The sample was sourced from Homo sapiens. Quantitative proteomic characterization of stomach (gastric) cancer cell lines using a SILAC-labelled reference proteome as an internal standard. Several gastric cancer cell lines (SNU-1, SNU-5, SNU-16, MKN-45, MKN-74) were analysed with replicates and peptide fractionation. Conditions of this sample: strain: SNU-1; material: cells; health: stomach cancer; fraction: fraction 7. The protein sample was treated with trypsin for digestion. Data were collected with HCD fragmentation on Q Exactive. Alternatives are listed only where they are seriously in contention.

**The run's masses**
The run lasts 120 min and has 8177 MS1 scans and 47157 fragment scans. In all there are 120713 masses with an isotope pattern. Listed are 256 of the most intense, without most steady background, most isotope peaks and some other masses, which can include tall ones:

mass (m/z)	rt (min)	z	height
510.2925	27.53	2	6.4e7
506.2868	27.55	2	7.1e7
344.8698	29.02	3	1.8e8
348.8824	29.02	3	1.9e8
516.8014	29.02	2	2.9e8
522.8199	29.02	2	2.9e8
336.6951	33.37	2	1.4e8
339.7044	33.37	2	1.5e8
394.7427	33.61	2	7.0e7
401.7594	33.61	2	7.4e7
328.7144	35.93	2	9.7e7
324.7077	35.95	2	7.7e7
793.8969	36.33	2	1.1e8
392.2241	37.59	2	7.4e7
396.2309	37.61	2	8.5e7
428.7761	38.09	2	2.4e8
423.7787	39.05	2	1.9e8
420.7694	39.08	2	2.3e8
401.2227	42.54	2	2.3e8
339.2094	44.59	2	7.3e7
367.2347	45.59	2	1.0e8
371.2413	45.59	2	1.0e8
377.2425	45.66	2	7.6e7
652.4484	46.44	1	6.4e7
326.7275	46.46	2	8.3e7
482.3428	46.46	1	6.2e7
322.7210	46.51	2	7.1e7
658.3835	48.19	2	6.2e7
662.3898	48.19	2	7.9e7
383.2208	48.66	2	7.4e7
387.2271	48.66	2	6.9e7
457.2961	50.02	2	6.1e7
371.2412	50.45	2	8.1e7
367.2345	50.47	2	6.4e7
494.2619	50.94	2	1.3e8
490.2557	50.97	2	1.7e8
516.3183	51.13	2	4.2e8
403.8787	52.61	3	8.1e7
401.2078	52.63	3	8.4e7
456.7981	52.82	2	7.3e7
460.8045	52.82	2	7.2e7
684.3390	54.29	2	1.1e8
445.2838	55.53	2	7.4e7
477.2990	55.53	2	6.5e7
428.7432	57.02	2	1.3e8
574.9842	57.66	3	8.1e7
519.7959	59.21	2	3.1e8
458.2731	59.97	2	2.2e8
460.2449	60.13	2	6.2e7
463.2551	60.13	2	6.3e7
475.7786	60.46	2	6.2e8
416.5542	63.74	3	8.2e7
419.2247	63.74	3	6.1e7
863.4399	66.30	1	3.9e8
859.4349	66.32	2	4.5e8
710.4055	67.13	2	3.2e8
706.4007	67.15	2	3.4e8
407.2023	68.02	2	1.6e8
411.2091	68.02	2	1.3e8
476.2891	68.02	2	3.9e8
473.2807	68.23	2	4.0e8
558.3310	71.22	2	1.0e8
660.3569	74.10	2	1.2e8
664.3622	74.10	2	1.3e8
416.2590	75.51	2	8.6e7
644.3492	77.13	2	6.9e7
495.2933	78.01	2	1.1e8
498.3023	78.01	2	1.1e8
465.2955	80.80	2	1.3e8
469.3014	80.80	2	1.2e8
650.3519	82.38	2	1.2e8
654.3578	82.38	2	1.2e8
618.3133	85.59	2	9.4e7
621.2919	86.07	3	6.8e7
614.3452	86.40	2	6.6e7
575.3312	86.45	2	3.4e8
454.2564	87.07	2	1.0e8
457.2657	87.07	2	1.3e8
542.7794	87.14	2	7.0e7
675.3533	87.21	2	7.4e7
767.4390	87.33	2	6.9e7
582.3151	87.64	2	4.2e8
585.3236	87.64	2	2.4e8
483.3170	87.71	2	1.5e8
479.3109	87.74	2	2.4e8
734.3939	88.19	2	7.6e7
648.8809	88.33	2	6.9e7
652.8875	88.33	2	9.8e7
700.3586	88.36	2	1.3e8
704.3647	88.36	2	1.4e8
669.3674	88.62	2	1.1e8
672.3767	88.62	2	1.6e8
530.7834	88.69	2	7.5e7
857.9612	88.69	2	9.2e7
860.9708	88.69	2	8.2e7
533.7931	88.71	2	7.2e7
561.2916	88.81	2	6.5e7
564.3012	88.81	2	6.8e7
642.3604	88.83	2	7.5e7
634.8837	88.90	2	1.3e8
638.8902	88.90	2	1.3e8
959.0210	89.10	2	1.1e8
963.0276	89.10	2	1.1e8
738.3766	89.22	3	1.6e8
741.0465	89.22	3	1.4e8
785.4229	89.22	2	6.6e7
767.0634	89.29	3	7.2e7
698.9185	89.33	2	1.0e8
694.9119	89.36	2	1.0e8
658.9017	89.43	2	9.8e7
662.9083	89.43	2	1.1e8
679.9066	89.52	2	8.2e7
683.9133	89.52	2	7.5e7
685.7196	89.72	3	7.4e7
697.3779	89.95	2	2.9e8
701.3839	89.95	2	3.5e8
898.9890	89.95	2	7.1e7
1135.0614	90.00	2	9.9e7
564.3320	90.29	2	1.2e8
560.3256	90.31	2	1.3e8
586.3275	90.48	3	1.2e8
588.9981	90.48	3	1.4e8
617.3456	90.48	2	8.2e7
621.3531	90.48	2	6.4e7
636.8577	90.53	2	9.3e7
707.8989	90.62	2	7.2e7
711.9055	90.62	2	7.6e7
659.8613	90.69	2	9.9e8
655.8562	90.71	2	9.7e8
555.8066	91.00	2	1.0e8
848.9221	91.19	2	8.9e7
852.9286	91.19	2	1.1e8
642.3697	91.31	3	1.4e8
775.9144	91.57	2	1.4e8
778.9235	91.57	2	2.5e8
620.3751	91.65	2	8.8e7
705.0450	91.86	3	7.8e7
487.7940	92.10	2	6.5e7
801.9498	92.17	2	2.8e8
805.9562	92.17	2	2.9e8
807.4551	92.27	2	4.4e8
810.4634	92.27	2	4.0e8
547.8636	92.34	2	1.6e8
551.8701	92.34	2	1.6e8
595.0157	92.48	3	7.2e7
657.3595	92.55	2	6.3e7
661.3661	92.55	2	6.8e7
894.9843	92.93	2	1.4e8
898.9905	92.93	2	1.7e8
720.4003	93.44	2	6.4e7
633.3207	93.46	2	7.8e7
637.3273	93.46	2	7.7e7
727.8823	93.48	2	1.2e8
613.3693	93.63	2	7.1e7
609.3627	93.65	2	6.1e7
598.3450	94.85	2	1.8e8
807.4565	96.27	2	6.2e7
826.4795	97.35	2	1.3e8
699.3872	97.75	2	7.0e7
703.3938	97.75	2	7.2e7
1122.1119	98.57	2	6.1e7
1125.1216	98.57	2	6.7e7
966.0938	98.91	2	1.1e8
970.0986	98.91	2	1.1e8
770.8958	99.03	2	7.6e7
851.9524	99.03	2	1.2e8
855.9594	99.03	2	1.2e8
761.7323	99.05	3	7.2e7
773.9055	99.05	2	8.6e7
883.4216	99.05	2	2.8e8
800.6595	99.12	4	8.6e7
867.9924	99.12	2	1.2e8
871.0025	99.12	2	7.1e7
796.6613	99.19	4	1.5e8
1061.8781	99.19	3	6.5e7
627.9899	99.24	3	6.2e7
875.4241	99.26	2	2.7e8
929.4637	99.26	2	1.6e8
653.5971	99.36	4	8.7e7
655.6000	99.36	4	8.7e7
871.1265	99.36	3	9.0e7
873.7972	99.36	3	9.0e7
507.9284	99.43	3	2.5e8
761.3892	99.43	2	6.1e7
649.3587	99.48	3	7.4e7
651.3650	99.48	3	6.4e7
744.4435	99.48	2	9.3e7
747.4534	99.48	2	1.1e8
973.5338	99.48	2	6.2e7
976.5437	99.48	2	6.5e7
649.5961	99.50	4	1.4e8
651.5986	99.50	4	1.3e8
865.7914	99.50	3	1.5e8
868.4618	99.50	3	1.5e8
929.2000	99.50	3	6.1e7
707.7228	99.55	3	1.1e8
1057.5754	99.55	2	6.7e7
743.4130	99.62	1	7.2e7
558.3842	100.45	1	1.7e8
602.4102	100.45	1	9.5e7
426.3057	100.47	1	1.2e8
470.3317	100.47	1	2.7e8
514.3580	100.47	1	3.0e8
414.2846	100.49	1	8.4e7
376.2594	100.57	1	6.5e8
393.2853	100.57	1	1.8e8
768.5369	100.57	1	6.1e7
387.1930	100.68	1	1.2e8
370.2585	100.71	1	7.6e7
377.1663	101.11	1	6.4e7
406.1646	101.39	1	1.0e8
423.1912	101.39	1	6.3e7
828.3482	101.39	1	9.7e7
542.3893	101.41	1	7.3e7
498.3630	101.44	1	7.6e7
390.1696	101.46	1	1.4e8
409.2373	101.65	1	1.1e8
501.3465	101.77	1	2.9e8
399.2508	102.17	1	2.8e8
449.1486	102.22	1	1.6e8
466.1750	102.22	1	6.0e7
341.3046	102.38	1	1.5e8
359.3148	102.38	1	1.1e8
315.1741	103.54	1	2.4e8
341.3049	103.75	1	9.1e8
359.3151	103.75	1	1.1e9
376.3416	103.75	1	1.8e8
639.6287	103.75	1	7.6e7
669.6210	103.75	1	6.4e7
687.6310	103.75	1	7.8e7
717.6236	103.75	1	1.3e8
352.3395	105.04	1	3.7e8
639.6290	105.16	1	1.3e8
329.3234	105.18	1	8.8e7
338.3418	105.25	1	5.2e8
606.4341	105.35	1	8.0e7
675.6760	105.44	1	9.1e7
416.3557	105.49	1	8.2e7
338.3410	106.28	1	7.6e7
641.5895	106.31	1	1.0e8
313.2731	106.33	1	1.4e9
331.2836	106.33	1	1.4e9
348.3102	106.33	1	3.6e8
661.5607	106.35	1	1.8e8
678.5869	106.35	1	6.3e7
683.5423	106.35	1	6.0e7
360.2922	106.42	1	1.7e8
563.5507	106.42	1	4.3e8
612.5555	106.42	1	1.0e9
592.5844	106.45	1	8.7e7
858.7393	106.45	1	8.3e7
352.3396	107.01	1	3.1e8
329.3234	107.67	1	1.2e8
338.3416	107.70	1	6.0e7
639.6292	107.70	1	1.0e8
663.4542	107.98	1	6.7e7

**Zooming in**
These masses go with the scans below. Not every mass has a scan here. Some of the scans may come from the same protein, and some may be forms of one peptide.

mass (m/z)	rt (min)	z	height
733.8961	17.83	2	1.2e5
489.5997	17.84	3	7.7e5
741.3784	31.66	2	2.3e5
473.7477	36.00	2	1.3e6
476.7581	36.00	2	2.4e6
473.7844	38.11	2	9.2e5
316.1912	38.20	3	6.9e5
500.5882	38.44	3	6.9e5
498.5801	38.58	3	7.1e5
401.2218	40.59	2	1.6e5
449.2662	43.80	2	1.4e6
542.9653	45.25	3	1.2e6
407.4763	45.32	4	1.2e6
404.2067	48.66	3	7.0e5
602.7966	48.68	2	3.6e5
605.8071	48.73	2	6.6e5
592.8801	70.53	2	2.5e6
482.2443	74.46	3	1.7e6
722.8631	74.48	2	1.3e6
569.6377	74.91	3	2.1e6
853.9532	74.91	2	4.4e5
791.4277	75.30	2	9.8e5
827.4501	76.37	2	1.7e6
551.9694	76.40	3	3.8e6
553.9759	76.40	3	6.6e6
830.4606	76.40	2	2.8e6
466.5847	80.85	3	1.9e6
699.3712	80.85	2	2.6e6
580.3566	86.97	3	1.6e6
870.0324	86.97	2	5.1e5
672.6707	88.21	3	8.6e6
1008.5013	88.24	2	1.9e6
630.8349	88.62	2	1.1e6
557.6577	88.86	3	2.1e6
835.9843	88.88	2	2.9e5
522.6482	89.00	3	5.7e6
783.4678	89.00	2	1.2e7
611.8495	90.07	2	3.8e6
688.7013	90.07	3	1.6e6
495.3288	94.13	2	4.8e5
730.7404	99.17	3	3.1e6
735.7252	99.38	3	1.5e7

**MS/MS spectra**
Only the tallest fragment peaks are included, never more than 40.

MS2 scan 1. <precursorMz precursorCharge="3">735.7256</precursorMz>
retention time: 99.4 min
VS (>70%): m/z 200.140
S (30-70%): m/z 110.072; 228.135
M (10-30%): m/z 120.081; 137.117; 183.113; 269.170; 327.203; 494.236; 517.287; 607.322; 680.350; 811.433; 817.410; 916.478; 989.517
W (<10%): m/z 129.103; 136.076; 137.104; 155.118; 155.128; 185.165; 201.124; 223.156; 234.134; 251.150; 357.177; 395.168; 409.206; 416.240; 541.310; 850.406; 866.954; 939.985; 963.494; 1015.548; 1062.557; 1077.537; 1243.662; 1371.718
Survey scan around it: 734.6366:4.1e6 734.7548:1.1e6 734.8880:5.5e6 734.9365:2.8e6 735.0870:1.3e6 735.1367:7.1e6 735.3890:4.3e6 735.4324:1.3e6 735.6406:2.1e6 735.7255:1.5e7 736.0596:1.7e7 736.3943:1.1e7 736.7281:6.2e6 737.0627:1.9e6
Top candidate: NLVEQHIQDIVVHYTFNK[Label:13C(6)15N(2)] (confident)
Assigned peaks: 155.128 y1+ | 269.170 y2+ | 416.240 y3+ | 517.287 y4+ | 680.350 y5+ | 817.410 y6+ | 409.206 y6++ | 916.478 y7+ | 1015.548 y8+ | 1243.662 y10+ | 1371.718 y11+ | 811.433 y13++ | 939.985 y15++ | 989.517 y16++ | 228.135 b2+ | 327.203 b3+ | 1077.537 b9+ | 137.117 y1-H2O+ | 866.954 y14-NH3++ | 200.140 a2+ | 223.156 HI-CO internal | 251.150 HI internal | 357.177 VEQ internal | 395.168 EQH internal | 494.236 VEQH internal | 110.072 imm H | 120.081 imm F | 136.076 imm Y

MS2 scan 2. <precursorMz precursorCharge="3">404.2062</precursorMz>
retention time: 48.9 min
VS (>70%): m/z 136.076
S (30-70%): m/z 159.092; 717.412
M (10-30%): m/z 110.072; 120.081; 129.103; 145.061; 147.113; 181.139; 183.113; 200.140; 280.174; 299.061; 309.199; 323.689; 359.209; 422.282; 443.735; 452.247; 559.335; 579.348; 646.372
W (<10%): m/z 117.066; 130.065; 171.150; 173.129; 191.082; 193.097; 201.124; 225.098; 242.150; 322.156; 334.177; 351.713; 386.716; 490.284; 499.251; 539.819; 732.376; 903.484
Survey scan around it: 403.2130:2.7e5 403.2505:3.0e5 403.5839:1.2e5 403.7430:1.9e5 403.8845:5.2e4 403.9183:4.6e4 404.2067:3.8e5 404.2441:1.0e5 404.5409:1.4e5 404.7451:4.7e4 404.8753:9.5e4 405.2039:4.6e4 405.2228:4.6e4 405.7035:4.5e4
Top candidate: SGYWASHLAGR[Label:13C(6)] (confident)
Assigned peaks: 181.139 y1+ | 309.199 y3+ | 422.282 y4+ | 559.335 y5+ | 280.174 y5++ | 646.372 y6+ | 323.689 y6++ | 717.412 y7+ | 359.209 y7++ | 903.484 y8+ | 452.247 y8++ | 145.061 b2+ | 443.735 y8-NH3++ | 117.066 a2+ | 225.098 SH internal | 242.150 LAG internal | 110.072 imm H | 136.076 imm Y | 159.092 imm W

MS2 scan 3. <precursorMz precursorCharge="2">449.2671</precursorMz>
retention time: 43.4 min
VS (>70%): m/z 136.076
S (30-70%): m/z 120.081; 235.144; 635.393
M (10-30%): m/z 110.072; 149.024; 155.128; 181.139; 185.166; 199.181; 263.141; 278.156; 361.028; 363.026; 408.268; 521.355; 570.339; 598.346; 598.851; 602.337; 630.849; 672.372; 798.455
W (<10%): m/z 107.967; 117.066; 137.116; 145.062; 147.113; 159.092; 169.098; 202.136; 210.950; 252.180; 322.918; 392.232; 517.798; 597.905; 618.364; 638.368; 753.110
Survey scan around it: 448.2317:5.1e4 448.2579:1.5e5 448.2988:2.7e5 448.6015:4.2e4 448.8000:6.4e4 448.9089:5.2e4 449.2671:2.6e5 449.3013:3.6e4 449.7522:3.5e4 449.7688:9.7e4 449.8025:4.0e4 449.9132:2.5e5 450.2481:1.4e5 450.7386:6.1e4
Top candidate: VYNLINR[Label:13C(6)] (confident)
Assigned peaks: 181.139 y1+ | 408.268 y3+ | 521.355 y4+ | 635.393 y5+ | 798.455 y6+ | 263.141 b2+ | 278.156 y2-NH3+ | 618.364 y5-NH3+ | 235.144 a2+ | 136.076 imm Y

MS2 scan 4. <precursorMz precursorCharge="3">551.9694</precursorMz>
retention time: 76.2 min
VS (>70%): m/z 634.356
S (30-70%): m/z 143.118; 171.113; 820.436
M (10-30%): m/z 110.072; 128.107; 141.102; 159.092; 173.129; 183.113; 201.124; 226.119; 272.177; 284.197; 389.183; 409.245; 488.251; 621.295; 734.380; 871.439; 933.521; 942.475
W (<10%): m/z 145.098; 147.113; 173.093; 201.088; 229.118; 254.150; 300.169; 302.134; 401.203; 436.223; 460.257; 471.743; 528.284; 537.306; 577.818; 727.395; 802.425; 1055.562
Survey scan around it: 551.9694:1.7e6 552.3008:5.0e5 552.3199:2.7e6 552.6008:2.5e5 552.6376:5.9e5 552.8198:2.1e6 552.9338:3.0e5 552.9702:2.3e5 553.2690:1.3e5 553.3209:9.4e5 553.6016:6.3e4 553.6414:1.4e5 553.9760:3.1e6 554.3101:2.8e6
Top candidate: VTAEVVLAHLGGGSTSR (confident)
Assigned peaks: 621.295 y7+ | 734.380 y8+ | 871.439 y9+ | 436.223 y9++ | 942.475 y10+ | 471.743 y10++ | 1055.562 y11+ | 528.284 y11++ | 577.818 y12++ | 727.395 y15++ | 201.124 b2+ | 401.203 b4+ | 183.113 b2-H2O+ | 254.150 b3-H2O+ | 173.129 a2+ | 284.197 VLA internal | 302.134 TAE internal | 110.072 imm H

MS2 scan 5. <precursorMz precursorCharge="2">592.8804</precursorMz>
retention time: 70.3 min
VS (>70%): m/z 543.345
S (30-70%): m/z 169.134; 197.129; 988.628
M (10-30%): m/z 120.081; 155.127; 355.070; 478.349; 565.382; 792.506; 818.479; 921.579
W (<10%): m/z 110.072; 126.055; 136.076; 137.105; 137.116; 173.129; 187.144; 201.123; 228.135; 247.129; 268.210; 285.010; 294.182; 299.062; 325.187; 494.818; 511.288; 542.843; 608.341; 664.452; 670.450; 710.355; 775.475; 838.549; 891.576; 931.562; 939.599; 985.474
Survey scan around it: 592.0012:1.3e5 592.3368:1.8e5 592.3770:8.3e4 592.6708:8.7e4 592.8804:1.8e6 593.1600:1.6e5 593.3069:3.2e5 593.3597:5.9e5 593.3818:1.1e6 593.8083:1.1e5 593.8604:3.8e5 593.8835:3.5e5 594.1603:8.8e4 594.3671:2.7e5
Top candidate: VPPVQVSPLIK[Label:13C(6)15N(2)] (confident)
Assigned peaks: 155.127 y1+ | 268.210 y2+ | 478.349 y4+ | 565.382 y5+ | 664.452 y6+ | 792.506 y7+ | 891.576 y8+ | 988.628 y9+ | 494.818 y9++ | 543.345 y10++ | 197.129 b2+ | 294.182 b3+ | 137.116 y1-H2O+ | 775.475 y7-NH3+ | 169.134 a2+ | 228.135 VQ internal | 325.187 PVQ internal | 511.288 PVQVS internal | 608.341 PPVQVS internal

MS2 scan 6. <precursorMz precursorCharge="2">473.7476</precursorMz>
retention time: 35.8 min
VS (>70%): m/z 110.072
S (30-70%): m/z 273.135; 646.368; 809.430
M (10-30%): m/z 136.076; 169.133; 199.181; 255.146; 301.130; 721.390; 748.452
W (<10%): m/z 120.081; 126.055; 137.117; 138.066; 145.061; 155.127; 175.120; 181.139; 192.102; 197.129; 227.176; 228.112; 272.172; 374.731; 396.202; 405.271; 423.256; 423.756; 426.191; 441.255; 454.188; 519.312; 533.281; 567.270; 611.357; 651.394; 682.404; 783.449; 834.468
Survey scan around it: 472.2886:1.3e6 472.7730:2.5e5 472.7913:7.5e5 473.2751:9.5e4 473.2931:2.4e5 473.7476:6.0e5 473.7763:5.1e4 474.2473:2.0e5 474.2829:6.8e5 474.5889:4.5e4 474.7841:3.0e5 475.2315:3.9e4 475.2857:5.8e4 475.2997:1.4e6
Top candidate: HYIFNPR (confident)
Assigned peaks: 175.120 y1+ | 272.172 y2+ | 533.281 y4+ | 646.368 y5+ | 809.430 y6+ | 301.130 b2+ | 255.146 y2-NH3+ | 396.202 b3-H2O+ | 273.135 a2+ | 110.072 imm H | 120.081 imm F | 136.076 imm Y

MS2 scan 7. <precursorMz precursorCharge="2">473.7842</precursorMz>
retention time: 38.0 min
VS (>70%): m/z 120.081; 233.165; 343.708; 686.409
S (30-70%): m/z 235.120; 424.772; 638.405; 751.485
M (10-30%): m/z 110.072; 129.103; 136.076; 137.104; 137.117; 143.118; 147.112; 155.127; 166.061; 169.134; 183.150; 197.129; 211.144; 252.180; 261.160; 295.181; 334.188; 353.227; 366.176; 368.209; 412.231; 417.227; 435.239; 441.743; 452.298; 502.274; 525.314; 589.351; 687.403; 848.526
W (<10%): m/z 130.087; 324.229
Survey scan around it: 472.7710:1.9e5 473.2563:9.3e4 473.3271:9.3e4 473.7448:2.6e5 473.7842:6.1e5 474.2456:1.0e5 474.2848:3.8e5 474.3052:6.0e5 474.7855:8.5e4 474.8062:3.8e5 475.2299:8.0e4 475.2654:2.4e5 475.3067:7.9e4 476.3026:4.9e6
Top candidate: LFPHVTPK[Label:13C(6)15N(2)] (confident)
Assigned peaks: 155.127 y1+ | 252.180 y2+ | 353.227 y3+ | 452.298 y4+ | 589.351 y5+ | 295.181 y5++ | 686.409 y6+ | 343.708 y6++ | 261.160 b2+ | 137.117 y1-H2O+ | 233.165 a2+ | 235.120 PH internal | 334.188 PHV internal | 435.239 PHVT internal | 110.072 imm H | 120.081 imm F

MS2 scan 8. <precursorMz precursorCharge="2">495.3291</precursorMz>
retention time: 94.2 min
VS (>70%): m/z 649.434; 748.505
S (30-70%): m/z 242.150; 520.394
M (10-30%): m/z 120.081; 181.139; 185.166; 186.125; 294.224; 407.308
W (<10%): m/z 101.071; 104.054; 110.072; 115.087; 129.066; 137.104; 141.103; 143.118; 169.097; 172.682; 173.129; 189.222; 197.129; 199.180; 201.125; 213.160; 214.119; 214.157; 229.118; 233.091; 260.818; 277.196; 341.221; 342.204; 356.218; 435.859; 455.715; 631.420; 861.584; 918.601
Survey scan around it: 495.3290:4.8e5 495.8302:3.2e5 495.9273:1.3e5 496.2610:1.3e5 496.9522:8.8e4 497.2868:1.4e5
Top candidate: AGLVELLLR[Label:13C(6)] (confident)
Assigned peaks: 181.139 y1+ | 294.224 y2+ | 407.308 y3+ | 520.394 y4+ | 649.434 y5+ | 748.505 y6+ | 861.584 y7+ | 918.601 y8+ | 129.066 b2+ | 242.150 b3+ | 341.221 b4+ | 277.196 y2-NH3+ | 631.420 y5-H2O+ | 101.071 a2+ | 214.157 a3+ | 185.166 LV-CO internal | 201.125 VE-CO internal | 213.160 LV internal | 229.118 VE internal | 342.204 LVE internal | 356.218 ELL internal

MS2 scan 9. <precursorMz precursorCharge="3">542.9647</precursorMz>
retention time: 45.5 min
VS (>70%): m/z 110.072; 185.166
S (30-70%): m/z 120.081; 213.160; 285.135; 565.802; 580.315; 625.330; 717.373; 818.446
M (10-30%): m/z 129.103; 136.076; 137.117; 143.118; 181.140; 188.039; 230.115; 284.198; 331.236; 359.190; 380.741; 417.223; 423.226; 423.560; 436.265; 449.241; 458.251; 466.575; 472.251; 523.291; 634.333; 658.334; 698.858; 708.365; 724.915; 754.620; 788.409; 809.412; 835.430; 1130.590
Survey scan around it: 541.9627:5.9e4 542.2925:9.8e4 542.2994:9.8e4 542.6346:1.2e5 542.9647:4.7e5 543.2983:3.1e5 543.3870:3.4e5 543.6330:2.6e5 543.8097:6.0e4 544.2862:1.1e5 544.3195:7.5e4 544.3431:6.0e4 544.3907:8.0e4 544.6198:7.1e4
Top candidate: LVFHTQLAHGSPTGR[Label:13C(6)] (confident)
Assigned peaks: 181.140 y1+ | 436.265 y4+ | 523.291 y5+ | 580.315 y6+ | 717.373 y7+ | 359.190 y7++ | 788.409 y8+ | 1130.590 y11+ | 565.802 y11++ | 634.333 y12++ | 423.226 y12+++ | 472.251 y13+++ | 213.160 b2+ | 625.330 y12-H2O++ | 698.858 y13-H2O++ | 185.166 a2+ | 230.115 TQ internal | 285.135 FH internal | 110.072 imm H | 120.081 imm F | 423.560 y12+++ 13C

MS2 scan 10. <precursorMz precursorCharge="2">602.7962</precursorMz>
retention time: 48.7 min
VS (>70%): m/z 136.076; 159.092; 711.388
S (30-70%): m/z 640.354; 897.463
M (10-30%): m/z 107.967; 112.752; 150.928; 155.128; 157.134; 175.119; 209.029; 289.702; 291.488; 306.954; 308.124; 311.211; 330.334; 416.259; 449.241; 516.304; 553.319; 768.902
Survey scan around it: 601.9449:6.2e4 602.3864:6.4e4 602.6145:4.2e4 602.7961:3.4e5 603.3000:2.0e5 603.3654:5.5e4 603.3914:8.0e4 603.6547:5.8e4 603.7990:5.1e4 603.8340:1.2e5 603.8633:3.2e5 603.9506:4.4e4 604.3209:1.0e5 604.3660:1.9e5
Relative to scan 2, this peptide measures about 6.02 Da lighter. Moved by the same mass: scan 2's y1+ to 175.119, y4+ to 416.259, y5+ to 553.319, y6+ to 640.354, y7+ to 711.388.
Top candidate: SGYWASHLAGR (confident)
Assigned peaks: 175.119 y1+ | 416.259 y4+ | 553.319 y5+ | 640.354 y6+ | 711.388 y7+ | 897.463 y8+ | 449.241 y8++ | 308.124 b3+ | 136.076 imm Y | 159.092 imm W

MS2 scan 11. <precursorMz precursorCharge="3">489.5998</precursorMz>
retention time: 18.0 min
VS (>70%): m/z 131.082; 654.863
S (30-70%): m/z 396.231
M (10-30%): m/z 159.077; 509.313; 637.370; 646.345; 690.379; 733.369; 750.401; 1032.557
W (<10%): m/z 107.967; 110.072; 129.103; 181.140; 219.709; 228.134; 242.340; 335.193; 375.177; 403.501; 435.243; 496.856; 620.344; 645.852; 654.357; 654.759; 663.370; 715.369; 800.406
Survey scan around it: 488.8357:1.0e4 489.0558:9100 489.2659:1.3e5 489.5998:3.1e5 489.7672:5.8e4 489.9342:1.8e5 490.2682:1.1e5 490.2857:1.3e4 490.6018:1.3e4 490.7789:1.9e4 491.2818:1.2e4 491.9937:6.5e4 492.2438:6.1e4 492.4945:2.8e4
Top candidate: SAGGR[Label:13C(6)]PGSGPQLGTGR[Label:13C(6)] (confident)
Assigned peaks: 181.140 y1+ | 396.231 y4+ | 509.313 y5+ | 637.370 y6+ | 1032.557 y11+ | 654.863 y14++ | 690.379 y15++ | 159.077 b2+ | 435.243 b5+ | 733.369 b9+ | 620.344 y6-NH3+ | 645.852 y14-H2O++ | 646.345 y14-NH3++ | 131.082 a2+

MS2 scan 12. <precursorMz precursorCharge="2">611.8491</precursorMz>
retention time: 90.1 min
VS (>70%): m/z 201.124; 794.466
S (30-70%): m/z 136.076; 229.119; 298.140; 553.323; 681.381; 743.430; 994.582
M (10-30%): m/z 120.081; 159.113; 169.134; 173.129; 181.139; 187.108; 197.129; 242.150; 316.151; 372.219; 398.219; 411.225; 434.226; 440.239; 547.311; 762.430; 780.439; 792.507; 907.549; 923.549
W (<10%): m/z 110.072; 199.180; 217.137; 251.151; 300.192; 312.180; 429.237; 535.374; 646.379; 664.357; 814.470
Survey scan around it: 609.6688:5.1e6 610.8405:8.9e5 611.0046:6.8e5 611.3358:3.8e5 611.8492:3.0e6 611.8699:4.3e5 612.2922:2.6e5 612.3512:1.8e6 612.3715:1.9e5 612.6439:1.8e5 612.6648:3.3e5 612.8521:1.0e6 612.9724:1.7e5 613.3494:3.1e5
Top candidate: DLSLLQIQMR[Label:13C(6)] (confident)
Assigned peaks: 181.139 y1+ | 312.180 y2+ | 440.239 y3+ | 553.323 y4+ | 681.381 y5+ | 794.466 y6+ | 907.549 y7+ | 994.582 y8+ | 229.119 b2+ | 316.151 b3+ | 429.237 b4+ | 664.357 y5-NH3+ | 298.140 b3-H2O+ | 411.225 b4-H2O+ | 201.124 a2+ | 242.150 LQ internal

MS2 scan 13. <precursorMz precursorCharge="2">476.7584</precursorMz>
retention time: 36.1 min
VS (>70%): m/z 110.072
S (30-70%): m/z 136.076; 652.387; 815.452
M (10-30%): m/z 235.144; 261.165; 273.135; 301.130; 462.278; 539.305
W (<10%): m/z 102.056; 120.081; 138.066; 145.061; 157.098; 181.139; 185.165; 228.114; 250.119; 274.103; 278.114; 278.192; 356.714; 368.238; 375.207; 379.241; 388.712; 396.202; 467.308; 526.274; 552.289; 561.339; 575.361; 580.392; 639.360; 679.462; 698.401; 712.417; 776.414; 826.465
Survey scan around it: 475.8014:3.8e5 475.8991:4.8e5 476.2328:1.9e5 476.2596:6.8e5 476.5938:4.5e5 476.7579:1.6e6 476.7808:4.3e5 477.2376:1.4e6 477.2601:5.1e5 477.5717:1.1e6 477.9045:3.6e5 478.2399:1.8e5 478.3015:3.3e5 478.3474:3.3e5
Against scan 6, this peptide measures about 6.02 Da heavier. The peaks in common include scan 6's b2+. Moved by the same mass: scan 6's y1+ to 181.139, y2+ to 278.192, y4+ to 539.305, y5+ to 652.387, y6+ to 815.452.
Top candidate: HYIFNPR[Label:13C(6)] (confident)
Assigned peaks: 181.139 y1+ | 278.192 y2+ | 539.305 y4+ | 652.387 y5+ | 815.452 y6+ | 301.130 b2+ | 261.165 y2-NH3+ | 375.207 y3-NH3+ | 396.202 b3-H2O+ | 273.135 a2+ | 110.072 imm H | 120.081 imm F | 136.076 imm Y

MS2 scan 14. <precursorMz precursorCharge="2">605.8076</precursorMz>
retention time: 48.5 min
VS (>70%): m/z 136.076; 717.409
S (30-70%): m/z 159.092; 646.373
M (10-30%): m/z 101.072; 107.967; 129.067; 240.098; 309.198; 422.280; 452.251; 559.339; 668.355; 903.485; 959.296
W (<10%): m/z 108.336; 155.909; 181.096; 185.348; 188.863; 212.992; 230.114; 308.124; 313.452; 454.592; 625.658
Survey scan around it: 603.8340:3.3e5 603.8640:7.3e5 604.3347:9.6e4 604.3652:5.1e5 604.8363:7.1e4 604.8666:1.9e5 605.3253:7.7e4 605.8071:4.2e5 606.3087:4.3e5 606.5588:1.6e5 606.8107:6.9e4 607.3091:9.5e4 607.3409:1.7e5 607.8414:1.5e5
The same neutral mass as scan 2, in a different charge state and at about the same time. Recurring here: that scan's y3+, y4+, y5+, y6+, y7+, y8+ and y8++.
Top candidate: SGYWASHLAGR[Label:13C(6)] (confident)
Assigned peaks: 309.198 y3+ | 422.280 y4+ | 559.339 y5+ | 646.373 y6+ | 717.409 y7+ | 903.485 y8+ | 452.251 y8++ | 308.124 b3+ | 101.072 AG-CO internal | 129.067 AG internal | 136.076 imm Y | 159.092 imm W

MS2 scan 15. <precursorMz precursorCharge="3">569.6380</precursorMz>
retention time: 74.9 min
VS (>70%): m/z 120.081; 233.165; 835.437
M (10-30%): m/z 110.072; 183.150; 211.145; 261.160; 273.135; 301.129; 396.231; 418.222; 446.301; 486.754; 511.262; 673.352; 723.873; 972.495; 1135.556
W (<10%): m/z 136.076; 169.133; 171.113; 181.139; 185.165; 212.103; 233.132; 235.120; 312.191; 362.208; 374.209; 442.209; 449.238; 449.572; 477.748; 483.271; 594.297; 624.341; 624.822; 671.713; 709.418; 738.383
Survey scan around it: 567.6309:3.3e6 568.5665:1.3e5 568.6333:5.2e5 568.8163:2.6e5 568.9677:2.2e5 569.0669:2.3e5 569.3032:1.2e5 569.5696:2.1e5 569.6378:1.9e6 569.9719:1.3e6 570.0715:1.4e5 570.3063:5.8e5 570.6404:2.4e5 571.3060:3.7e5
Top candidate: FLTPIYHPNIDSAGR[Label:13C(6)] (confident)
Assigned peaks: 181.139 y1+ | 396.231 y4+ | 511.262 y5+ | 624.341 y6+ | 738.383 y7+ | 835.437 y8+ | 418.222 y8++ | 972.495 y9+ | 486.754 y9++ | 1135.556 y10+ | 624.822 y11++ | 673.352 y12++ | 449.238 y12+++ | 723.873 y13++ | 261.160 b2+ | 362.208 b3+ | 477.748 y9-H2O++ | 233.165 a2+ | 183.150 PI-CO internal | 211.145 PI internal | 212.103 PN internal | 235.120 HP internal | 273.135 YH-CO internal | 301.129 YH internal | 312.191 LTP internal | 374.209 PIY internal | 110.072 imm H | 120.081 imm F | 136.076 imm Y

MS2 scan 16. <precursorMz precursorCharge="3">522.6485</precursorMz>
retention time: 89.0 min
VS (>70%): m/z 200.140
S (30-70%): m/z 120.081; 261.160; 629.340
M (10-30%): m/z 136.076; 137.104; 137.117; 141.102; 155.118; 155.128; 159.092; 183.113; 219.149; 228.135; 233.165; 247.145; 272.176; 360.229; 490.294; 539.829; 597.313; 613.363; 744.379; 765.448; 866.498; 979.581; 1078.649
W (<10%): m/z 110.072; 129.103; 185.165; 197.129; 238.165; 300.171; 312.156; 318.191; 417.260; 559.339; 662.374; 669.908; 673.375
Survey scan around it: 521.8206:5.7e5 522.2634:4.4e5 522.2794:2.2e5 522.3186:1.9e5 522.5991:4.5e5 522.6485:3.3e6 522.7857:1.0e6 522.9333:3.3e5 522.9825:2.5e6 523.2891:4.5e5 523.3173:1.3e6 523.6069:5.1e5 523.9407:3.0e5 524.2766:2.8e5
Top candidate: NILFVITKLDVYK (confident)
Assigned peaks: 765.448 y6+ | 866.498 y7+ | 979.581 y8+ | 490.294 y8++ | 1078.649 y9+ | 539.829 y9++ | 613.363 y10++ | 669.908 y11++ | 228.135 b2+ | 129.103 y1-H2O+ | 200.140 a2+ | 219.149 FV-CO internal | 233.165 LF-CO internal | 247.145 FV internal | 261.160 LF internal | 360.229 LFV internal | 120.081 imm F | 136.076 imm Y

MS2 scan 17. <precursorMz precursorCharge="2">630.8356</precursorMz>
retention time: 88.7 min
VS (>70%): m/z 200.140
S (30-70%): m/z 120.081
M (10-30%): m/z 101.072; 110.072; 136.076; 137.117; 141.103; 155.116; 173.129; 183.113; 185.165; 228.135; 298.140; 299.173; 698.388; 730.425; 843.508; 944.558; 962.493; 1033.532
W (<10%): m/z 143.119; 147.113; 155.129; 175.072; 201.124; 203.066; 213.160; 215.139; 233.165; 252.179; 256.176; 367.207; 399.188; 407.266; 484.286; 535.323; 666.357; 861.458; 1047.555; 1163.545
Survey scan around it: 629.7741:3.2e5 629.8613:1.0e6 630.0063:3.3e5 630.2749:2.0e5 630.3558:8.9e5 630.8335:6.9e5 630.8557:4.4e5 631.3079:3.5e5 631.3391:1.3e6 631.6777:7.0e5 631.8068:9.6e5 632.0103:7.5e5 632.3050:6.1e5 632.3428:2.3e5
Top candidate: NIATYYGAFIK (confident)
Assigned peaks: 147.113 y1+ | 407.266 y3+ | 535.323 y5+ | 698.388 y6+ | 861.458 y7+ | 962.493 y8+ | 1033.532 y9+ | 228.135 b2+ | 299.173 b3+ | 200.140 a2+ | 120.081 imm F | 136.076 imm Y

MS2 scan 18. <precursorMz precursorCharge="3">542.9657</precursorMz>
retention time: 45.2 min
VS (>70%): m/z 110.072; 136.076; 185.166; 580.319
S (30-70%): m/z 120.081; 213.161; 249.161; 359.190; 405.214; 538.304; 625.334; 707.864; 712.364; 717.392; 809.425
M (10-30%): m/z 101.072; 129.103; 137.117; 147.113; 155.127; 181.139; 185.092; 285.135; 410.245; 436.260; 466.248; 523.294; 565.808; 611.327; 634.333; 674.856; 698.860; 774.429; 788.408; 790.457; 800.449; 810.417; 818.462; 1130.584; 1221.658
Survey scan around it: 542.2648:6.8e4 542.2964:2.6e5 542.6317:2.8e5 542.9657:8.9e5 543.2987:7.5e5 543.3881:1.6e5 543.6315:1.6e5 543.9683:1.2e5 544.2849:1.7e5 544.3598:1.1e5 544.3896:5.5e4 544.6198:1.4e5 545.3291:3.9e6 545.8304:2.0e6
Same precursor as scan 9 and at about the same time. The peaks in common include scan 9's y4+, y5+, y6+, y7++, y8+, y11+, y11++ and y12++.
Top candidate: LVFHTQLAHGSPTGR[Label:13C(6)] (confident)
Assigned peaks: 181.139 y1+ | 436.260 y4+ | 523.294 y5+ | 580.319 y6+ | 359.190 y7++ | 788.408 y8+ | 1130.584 y11+ | 565.808 y11++ | 634.333 y12++ | 707.864 y13++ | 213.161 b2+ | 625.334 y12-H2O++ | 698.860 y13-H2O++ | 185.166 a2+ | 185.092 SP internal | 285.135 FH internal | 101.072 imm Q | 110.072 imm H | 120.081 imm F

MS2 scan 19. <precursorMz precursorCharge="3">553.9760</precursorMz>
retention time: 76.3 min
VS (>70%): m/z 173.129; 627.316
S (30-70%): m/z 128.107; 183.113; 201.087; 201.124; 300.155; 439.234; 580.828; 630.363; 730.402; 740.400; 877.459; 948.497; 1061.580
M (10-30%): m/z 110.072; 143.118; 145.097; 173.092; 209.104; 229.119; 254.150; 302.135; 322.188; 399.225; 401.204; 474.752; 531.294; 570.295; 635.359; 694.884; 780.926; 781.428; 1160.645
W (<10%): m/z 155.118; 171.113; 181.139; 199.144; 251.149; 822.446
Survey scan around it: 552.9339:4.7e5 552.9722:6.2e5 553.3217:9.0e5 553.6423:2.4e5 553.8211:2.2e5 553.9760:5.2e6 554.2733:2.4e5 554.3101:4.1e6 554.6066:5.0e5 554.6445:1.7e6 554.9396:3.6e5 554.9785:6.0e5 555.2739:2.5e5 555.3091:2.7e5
Against scan 4, the neutral mass is about 6.02 Da heavier. Recurring here: that scan's b2+ and b4+. Moved by the same mass, divided by the ion's charge: that scan's y7+ to 627.316, y8+ to 740.400, y9+ to 877.459, y9++ to 439.234, y10+ to 948.497.
Top candidate: VTAEVVLAHLGGGSTSR[Label:13C(6)] (confident)
Assigned peaks: 181.139 y1+ | 570.295 y6+ | 627.316 y7+ | 740.400 y8+ | 877.459 y9+ | 439.234 y9++ | 948.497 y10+ | 474.752 y10++ | 1061.580 y11+ | 531.294 y11++ | 1160.645 y12+ | 580.828 y12++ | 630.363 y13++ | 694.884 y14++ | 730.402 y15++ | 780.926 y16++ | 201.124 b2+ | 401.204 b4+ | 183.113 b2-H2O+ | 254.150 b3-H2O+ | 173.129 a2+ | 143.118 LG-CO internal | 145.097 TA-CO internal | 171.113 LG internal | 173.092 TA internal | 199.144 VV internal | 201.087 AE internal | 209.104 AH internal | 229.119 EV internal | 251.149 HL internal | 300.155 AEV internal | 302.135 TAE internal | 322.188 LAH internal | 399.225 AEVV internal | 110.072 imm H | 781.428 y16++ 13C

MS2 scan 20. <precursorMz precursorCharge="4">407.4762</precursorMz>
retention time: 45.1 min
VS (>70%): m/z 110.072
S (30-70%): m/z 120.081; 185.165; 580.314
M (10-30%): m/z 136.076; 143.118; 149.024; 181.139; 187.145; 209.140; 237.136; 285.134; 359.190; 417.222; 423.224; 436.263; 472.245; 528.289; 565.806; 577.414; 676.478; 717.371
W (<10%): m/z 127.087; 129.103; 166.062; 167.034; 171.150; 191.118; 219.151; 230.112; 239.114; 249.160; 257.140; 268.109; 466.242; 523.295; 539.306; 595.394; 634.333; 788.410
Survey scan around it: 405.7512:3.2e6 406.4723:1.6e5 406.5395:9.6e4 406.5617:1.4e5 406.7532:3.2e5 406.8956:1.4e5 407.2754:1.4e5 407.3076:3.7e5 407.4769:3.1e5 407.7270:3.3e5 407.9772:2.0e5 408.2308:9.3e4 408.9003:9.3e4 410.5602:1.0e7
Same neutral mass as scan 18, in a different charge state and at about the same time. Recurring here: that scan's y1+, y4+, y5+, y6+, y7++, y8+, y11++ and y12++.
Top candidate: LVFHTQLAHGSPTGR[Label:13C(6)] (confident)
Assigned peaks: 181.139 y1+ | 436.263 y4+ | 523.295 y5+ | 580.314 y6+ | 717.371 y7+ | 359.190 y7++ | 788.410 y8+ | 565.806 y11++ | 634.333 y12++ | 423.224 y12+++ | 472.245 y13+++ | 185.165 a2+ | 230.112 TQ internal | 239.114 HT internal | 257.140 FH-CO internal | 285.134 FH internal | 110.072 imm H | 120.081 imm F

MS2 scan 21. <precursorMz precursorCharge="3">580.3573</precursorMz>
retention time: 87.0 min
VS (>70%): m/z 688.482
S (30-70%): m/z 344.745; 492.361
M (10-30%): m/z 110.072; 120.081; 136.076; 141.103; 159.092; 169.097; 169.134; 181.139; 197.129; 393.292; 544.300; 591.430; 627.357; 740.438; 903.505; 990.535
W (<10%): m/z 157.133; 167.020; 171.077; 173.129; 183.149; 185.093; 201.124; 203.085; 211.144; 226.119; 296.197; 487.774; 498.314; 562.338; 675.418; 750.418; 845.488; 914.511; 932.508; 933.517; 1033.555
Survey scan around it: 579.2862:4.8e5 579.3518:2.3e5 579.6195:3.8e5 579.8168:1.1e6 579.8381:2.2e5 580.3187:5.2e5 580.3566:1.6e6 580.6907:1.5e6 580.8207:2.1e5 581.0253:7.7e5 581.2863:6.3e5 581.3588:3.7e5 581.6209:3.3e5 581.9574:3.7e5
Top candidate: LPLHTLTSSTPVVLVR[Label:13C(6)] (confident)
Assigned peaks: 181.139 y1+ | 393.292 y3+ | 492.361 y4+ | 591.430 y5+ | 688.482 y6+ | 344.745 y6++ | 211.144 b2+ | 562.338 b5+ | 675.418 b6+ | 845.488 b8-H2O+ | 183.149 a2+ | 169.134 PV-CO internal | 197.129 PV internal | 296.197 PVV internal | 110.072 imm H

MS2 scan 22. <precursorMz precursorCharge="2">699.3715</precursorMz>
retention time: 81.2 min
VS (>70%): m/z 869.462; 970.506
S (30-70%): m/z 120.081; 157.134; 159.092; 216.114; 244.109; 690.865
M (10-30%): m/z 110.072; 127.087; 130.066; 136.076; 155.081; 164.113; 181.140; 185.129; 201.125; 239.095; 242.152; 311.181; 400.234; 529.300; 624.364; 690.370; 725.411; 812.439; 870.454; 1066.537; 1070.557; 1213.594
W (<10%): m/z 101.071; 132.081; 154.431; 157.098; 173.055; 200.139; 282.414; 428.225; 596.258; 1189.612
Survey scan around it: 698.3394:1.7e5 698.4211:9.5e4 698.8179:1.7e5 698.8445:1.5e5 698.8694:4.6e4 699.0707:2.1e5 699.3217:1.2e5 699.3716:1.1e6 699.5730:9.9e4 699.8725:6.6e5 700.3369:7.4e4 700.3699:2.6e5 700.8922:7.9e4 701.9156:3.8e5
Top candidate: ALGWTGSTGAALMR[Label:13C(6)] (confident)
Assigned peaks: 181.140 y1+ | 624.364 y6+ | 725.411 y7+ | 812.439 y8+ | 869.462 y9+ | 970.506 y10+ | 1213.594 y12+ | 185.129 b2+ | 242.152 b3+ | 428.225 b4+ | 164.113 y1-NH3+ | 157.134 a2+ | 400.234 a4+ | 690.370 prec-H2O++ | 690.865 prec-NH3++ | 216.114 GW-CO internal | 244.109 GW internal | 159.092 imm W

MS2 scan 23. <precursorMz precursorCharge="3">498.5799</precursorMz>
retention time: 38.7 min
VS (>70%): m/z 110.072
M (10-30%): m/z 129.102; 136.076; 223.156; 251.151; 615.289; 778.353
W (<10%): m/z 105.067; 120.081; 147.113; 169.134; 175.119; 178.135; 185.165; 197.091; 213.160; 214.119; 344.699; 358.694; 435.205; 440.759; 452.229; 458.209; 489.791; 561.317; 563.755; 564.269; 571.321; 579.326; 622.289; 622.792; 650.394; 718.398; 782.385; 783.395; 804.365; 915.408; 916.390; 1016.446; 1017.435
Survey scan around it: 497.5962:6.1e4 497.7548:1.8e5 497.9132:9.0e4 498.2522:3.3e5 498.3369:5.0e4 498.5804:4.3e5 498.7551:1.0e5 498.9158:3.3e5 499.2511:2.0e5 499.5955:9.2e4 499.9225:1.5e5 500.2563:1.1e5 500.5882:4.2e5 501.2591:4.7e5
Top candidate: HLVQTHYYNYR (confident)
Assigned peaks: 175.119 y1+ | 452.229 y3+ | 615.289 y4+ | 778.353 y5+ | 915.408 y6+ | 458.209 y6++ | 622.289 y9++ | 251.151 b2+ | 579.326 b5+ | 358.694 b6++ | 435.205 y3-NH3+ | 563.755 y8-H2O++ | 561.317 b5-H2O+ | 223.156 a2+ | 185.165 LV-CO internal | 213.160 LV internal | 110.072 imm H | 136.076 imm Y

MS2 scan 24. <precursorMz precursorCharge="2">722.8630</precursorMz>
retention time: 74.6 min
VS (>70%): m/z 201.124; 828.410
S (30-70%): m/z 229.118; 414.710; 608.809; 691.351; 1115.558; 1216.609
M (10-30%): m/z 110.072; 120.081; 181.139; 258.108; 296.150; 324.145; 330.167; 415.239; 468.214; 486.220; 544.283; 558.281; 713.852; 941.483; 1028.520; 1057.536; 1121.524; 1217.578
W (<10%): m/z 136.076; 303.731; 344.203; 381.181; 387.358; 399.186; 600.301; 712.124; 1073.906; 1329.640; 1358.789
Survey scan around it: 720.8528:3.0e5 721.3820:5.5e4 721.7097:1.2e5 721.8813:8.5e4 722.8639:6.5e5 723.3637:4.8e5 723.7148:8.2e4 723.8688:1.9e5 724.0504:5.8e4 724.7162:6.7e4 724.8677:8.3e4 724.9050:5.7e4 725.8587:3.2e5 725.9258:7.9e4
Top candidate: DITSSIHFEAYR[Label:13C(6)] (confident)
Assigned peaks: 181.139 y1+ | 344.203 y2+ | 415.239 y3+ | 544.283 y4+ | 691.351 y5+ | 828.410 y6+ | 414.710 y6++ | 941.483 y7+ | 1028.520 y8+ | 1115.558 y9+ | 558.281 y9++ | 1216.609 y10+ | 608.809 y10++ | 229.118 b2+ | 330.167 b3+ | 600.301 y10-NH3++ | 399.186 b4-H2O+ | 486.220 b5-H2O+ | 201.124 a2+ | 713.852 prec-H2O++ | 110.072 imm H | 120.081 imm F | 136.076 imm Y

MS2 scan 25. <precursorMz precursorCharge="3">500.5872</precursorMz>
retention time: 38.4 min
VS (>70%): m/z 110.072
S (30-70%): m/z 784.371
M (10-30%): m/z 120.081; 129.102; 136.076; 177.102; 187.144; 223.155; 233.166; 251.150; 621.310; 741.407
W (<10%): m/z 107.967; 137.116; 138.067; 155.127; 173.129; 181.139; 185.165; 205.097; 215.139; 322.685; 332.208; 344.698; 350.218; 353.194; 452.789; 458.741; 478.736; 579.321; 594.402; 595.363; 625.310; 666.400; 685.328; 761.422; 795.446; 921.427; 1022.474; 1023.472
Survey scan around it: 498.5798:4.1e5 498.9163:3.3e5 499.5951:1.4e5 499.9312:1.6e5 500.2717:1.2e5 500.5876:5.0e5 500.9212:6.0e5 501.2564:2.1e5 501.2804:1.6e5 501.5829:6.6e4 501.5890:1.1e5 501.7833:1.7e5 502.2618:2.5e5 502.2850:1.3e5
Relative to scan 23, the neutral mass is about 6.02 Da heavier. Recurring here: that scan's b2+ and b5+. Shifted by that mass, divided by the ion's charge: scan 23's y1+ to 181.139, y4+ to 621.310, y5+ to 784.371, y6+ to 921.427, y9++ to 625.310.
Top candidate: HLVQTHYYNYR[Label:13C(6)] (confident)
Assigned peaks: 181.139 y1+ | 621.310 y4+ | 784.371 y5+ | 921.427 y6+ | 1022.474 y7+ | 625.310 y9++ | 251.150 b2+ | 350.218 b3+ | 579.321 b5+ | 332.208 b3-H2O+ | 223.155 a2+ | 110.072 imm H | 136.076 imm Y | 1023.472 y7+ 13C

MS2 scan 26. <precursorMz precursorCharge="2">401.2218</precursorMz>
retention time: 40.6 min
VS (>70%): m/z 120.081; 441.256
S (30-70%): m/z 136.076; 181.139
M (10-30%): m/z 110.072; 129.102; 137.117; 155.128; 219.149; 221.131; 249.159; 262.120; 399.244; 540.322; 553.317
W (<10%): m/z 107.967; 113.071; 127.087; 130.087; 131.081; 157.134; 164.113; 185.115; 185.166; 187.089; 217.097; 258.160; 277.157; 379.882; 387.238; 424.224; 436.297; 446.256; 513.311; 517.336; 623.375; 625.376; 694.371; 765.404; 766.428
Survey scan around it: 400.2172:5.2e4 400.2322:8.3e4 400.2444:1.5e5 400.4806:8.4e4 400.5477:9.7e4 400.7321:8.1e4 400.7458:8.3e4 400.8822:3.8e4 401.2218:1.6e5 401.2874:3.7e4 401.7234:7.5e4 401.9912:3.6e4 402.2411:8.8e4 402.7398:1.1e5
Top candidate: GGFVPYR[Label:13C(6)] (fairly confident)
Assigned peaks: 181.139 y1+ | 441.256 y3+ | 540.322 y4+ | 262.120 b3+ | 164.113 y1-NH3+ | 424.224 y3-NH3+ | 120.081 imm F | 136.076 imm Y

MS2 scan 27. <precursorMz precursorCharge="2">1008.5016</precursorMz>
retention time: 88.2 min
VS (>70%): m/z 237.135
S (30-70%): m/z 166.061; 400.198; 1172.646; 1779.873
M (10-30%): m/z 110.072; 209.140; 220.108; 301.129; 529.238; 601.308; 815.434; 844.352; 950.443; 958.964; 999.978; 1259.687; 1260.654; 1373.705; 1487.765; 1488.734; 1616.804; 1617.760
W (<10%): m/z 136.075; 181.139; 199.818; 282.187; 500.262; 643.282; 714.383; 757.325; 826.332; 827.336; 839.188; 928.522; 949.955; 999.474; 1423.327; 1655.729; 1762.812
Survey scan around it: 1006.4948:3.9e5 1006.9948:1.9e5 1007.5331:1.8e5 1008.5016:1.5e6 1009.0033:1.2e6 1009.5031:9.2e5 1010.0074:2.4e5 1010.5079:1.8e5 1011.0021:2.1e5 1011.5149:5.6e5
Top candidate: VHYENNSPFLTITSMTR[Label:13C(6)] (confident)
Assigned peaks: 181.139 y1+ | 282.187 y2+ | 500.262 y4+ | 601.308 y5+ | 714.383 y6+ | 815.434 y7+ | 928.522 y8+ | 1172.646 y10+ | 1259.687 y11+ | 1373.705 y12+ | 1487.765 y13+ | 1616.804 y14+ | 1779.873 y15+ | 958.964 y16++ | 237.135 b2+ | 400.198 b3+ | 529.238 b4+ | 643.282 b5+ | 757.325 b6+ | 844.352 b7+ | 949.955 y16-H2O++ | 950.443 y16-NH3++ | 827.336 b7-NH3+ | 209.140 a2+ | 999.978 prec-NH3++ | 301.129 HY internal | 110.072 imm H | 136.075 imm Y

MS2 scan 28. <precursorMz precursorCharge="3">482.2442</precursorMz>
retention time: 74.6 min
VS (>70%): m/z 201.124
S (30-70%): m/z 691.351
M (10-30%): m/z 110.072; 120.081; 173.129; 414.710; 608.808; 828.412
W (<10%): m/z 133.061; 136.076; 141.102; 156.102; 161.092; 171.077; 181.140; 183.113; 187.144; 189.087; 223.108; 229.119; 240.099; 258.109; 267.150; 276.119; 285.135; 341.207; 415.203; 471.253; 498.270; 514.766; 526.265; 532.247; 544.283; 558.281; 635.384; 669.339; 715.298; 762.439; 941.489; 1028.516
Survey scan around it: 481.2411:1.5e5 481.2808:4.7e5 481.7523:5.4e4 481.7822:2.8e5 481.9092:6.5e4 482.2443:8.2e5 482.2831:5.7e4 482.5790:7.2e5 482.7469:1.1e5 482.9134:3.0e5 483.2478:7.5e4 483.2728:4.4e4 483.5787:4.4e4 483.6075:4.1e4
Same neutral mass as scan 24, in a different charge state and at about the same time. The peaks in common include scan 24's y4+, y5+, y6+, y6++, y7+, y8+, y9++ and y10++.
Top candidate: DITSSIHFEAYR[Label:13C(6)] (confident)
Assigned peaks: 181.140 y1+ | 544.283 y4+ | 691.351 y5+ | 828.412 y6+ | 414.710 y6++ | 941.489 y7+ | 471.253 y7++ | 1028.516 y8+ | 514.766 y8++ | 558.281 y9++ | 608.808 y10++ | 229.119 b2+ | 526.265 y4-H2O+ | 201.124 a2+ | 161.092 TS-CO internal | 171.077 TS-H2O internal | 189.087 TS internal | 258.109 TSS-H2O internal | 276.119 TSS internal | 285.135 HF internal | 110.072 imm H | 120.081 imm F | 136.076 imm Y

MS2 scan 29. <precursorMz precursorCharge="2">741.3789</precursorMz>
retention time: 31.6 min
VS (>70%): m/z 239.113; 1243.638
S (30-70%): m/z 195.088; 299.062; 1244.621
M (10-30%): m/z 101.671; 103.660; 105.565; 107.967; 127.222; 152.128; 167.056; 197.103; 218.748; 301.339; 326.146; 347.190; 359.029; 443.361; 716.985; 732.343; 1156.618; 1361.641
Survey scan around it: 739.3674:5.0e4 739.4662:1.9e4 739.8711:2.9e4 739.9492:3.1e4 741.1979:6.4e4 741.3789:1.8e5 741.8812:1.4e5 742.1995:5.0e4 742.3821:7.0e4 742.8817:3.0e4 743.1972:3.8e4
Top candidate: THSTTSQAISVGMR[Label:13C(6)] (tentative)
Assigned peaks: 1156.618 y11+ | 1243.638 y12+ | 239.113 b2+ | 326.146 b3+

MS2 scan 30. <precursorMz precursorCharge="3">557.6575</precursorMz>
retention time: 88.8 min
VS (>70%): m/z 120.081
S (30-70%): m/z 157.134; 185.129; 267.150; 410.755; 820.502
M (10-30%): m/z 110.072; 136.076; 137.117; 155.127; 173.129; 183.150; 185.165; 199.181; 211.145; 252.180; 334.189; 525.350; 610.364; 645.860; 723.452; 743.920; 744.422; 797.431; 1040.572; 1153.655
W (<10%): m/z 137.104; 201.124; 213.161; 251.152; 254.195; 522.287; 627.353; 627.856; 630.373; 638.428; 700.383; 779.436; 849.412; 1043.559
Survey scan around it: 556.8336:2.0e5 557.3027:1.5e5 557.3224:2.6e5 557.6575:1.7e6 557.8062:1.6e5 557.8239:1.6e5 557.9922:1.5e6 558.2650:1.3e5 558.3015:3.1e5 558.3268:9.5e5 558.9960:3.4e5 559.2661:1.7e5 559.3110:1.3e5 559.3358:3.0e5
Top candidate: IAPVHIDSEAISALVK[Label:13C(6)15N(2)] (confident)
Assigned peaks: 155.127 y1+ | 254.195 y2+ | 525.350 y5+ | 638.428 y6+ | 1040.572 y10+ | 1153.655 y11+ | 645.860 y12++ | 743.920 y14++ | 779.436 y15++ | 185.129 b2+ | 137.117 y1-H2O+ | 211.145 y4-NH3++ | 820.502 y8-H2O+ | 410.755 y8-H2O++ | 700.383 b14-H2O++ | 157.134 a2+ | 173.129 IS-CO internal | 185.165 LV-CO internal | 201.124 IS internal | 213.161 LV internal | 251.152 HI internal | 334.189 PVH internal | 110.072 imm H | 744.422 y14++ 13C

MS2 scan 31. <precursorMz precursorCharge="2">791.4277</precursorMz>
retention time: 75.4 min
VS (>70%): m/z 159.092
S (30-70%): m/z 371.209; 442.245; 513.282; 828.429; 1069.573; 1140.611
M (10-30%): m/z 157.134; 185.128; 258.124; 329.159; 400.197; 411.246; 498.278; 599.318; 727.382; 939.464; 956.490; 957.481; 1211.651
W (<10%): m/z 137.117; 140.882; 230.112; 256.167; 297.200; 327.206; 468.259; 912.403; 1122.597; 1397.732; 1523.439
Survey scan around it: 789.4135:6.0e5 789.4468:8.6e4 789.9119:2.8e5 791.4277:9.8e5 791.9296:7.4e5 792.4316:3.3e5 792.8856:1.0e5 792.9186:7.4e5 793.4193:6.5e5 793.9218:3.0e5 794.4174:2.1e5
Top candidate: AIWAALQTQTSNAAK[Label:13C(6)15N(2)] (confident)
Assigned peaks: 297.200 y3+ | 411.246 y4+ | 498.278 y5+ | 599.318 y6+ | 727.382 y7+ | 828.429 y8+ | 956.490 y9+ | 1069.573 y10+ | 1140.611 y11+ | 1211.651 y12+ | 1397.732 y13+ | 185.128 b2+ | 371.209 b3+ | 442.245 b4+ | 513.282 b5+ | 137.117 y1-H2O+ | 939.464 y9-NH3+ | 1122.597 y11-H2O+ | 157.134 a2+ | 230.112 QT internal | 256.167 AAL internal | 258.124 WA internal | 329.159 WAA internal | 159.092 imm W

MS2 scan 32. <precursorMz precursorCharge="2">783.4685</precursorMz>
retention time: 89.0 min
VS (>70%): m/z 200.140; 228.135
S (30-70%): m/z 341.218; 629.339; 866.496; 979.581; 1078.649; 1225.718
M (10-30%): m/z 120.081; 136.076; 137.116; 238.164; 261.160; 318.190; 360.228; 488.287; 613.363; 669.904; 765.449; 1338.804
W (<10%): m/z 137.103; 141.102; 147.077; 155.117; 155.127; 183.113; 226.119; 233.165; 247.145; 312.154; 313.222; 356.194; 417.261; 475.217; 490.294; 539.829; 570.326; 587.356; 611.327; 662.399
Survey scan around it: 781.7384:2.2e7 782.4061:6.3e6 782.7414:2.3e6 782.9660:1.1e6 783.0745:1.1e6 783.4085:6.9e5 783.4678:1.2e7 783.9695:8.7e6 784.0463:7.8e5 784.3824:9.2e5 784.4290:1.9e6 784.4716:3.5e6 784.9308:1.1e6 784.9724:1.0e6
Same neutral mass as scan 16, at another charge and at about the same time. Recurring here: that scan's y6+, y7+, y8+, y8++, y9+, y9++, y10++ and y11++.
Top candidate: NILFVITKLDVYK (confident)
Assigned peaks: 765.449 y6+ | 866.496 y7+ | 979.581 y8+ | 490.294 y8++ | 1078.649 y9+ | 539.829 y9++ | 1225.718 y10+ | 613.363 y10++ | 1338.804 y11+ | 669.904 y11++ | 228.135 b2+ | 341.218 b3+ | 488.287 b4+ | 587.356 b5+ | 570.326 b5-NH3+ | 200.140 a2+ | 313.222 a3+ | 233.165 LF-CO internal | 247.145 FV internal | 261.160 LF internal | 360.228 LFV internal | 120.081 imm F | 136.076 imm Y

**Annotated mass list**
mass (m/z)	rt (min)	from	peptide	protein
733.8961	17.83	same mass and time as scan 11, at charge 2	SAGGR[Label:13C(6)]PGSGPQLGTGR[Label:13C(6)]	GIPC1
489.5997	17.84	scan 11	SAGGR[Label:13C(6)]PGSGPQLGTGR[Label:13C(6)]	GIPC1
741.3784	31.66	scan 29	THSTTSQAISVGMR[Label:13C(6)] (uncertain)	ELAC2, if the peptide is right
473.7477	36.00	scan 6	HYIFNPR	UGGT1
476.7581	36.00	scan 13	HYIFNPR[Label:13C(6)]	UGGT1
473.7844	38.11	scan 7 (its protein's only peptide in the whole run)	LFPHVTPK[Label:13C(6)15N(2)]	CERT1 (rests on one peptide)
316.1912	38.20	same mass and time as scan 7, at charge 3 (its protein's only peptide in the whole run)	LFPHVTPK[Label:13C(6)15N(2)]	CERT1 (rests on one peptide)
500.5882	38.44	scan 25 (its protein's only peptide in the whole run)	HLVQTHYYNYR[Label:13C(6)]	RPP40 (rests on one peptide)
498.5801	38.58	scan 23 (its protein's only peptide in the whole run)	HLVQTHYYNYR	RPP40 (rests on one peptide)
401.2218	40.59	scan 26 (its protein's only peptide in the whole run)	GGFVPYR[Label:13C(6)]	KIF4A (rests on one peptide)
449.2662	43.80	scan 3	VYNLINR[Label:13C(6)]	TNIK
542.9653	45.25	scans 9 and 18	LVFHTQLAHGSPTGR[Label:13C(6)]	GIPC1
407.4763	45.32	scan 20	LVFHTQLAHGSPTGR[Label:13C(6)]	GIPC1
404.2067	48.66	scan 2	SGYWASHLAGR[Label:13C(6)]	UGGT1
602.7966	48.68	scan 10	SGYWASHLAGR	UGGT1
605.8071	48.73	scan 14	SGYWASHLAGR[Label:13C(6)]	UGGT1
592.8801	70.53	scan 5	VPPVQVSPLIK[Label:13C(6)15N(2)]	ATP5ME
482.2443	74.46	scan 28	DITSSIHFEAYR[Label:13C(6)]	SEPTIN9
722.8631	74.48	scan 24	DITSSIHFEAYR[Label:13C(6)]	SEPTIN9
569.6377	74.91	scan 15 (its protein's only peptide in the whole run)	FLTPIYHPNIDSAGR[Label:13C(6)]	UBE2T (rests on one peptide)
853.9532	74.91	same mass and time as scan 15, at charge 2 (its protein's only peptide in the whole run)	FLTPIYHPNIDSAGR[Label:13C(6)]	UBE2T (rests on one peptide)
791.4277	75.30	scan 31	AIWAALQTQTSNAAK[Label:13C(6)15N(2)]	UGGT1
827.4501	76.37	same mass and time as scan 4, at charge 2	VTAEVVLAHLGGGSTSR	RPN1
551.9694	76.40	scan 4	VTAEVVLAHLGGGSTSR	RPN1
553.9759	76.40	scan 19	VTAEVVLAHLGGGSTSR[Label:13C(6)]	RPN1
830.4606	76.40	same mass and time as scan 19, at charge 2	VTAEVVLAHLGGGSTSR[Label:13C(6)]	RPN1
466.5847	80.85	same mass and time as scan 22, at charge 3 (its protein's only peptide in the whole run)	ALGWTGSTGAALMR[Label:13C(6)]	ZNF622 (rests on one peptide)
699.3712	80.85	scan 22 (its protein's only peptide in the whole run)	ALGWTGSTGAALMR[Label:13C(6)]	ZNF622 (rests on one peptide)
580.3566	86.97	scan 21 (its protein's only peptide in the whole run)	LPLHTLTSSTPVVLVR[Label:13C(6)]	TMEM11 (rests on one peptide)
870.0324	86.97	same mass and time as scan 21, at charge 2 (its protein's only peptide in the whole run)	LPLHTLTSSTPVVLVR[Label:13C(6)]	TMEM11 (rests on one peptide)
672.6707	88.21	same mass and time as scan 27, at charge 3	VHYENNSPFLTITSMTR[Label:13C(6)]	RPN1
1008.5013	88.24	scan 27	VHYENNSPFLTITSMTR[Label:13C(6)]	RPN1
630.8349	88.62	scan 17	NIATYYGAFIK	TNIK (or a close relative)
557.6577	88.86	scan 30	IAPVHIDSEAISALVK[Label:13C(6)15N(2)]	PDS5A
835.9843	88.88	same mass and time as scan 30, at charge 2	IAPVHIDSEAISALVK[Label:13C(6)15N(2)]	PDS5A
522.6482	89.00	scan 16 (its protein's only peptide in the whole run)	NILFVITKLDVYK	NACA2 (rests on one peptide)
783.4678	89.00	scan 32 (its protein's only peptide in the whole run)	NILFVITKLDVYK	NACA2 (rests on one peptide)
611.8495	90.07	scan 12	DLSLLQIQMR[Label:13C(6)]	NAA15 (or a close relative)
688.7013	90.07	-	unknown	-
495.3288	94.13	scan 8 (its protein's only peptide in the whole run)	AGLVELLLR[Label:13C(6)]	SNTB2 (rests on one peptide)
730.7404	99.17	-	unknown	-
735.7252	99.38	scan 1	NLVEQHIQDIVVHYTFNK[Label:13C(6)15N(2)]	RPN1

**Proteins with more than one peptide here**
- Scans 1, 4, 19 and 27: 3 peptides of Dolichyl-diphosphooligosaccharide--protein glycosyltransferase subunit 1 (RPN1, P04843). These scans cover residues 49-65, 216-232 and 415-432 of its 607 residues.
- Scans 2, 6, 10, 13, 14 and 31: 3 peptides of UDP-glucose:glycoprotein glucosyltransferase 1 (UGGT1, Q9NYU2). These scans cover residues 229-235, 813-827 and 1400-1410 of its 1555 residues.
- Scans 3 and 17: 2 peptides of TRAF2 and NCK-interacting protein kinase (TNIK, Q9UKE5). These scans cover residues 81-91 and 1079-1085 of its 1360 residues. 1 of the peptides could also come from a close relative.
- Scans 9, 11, 18 and 20: 2 peptides of PDZ domain-containing protein GIPC1 (GIPC1, O14908). These scans cover residues 58-72 and 225-240 of its 333 residues.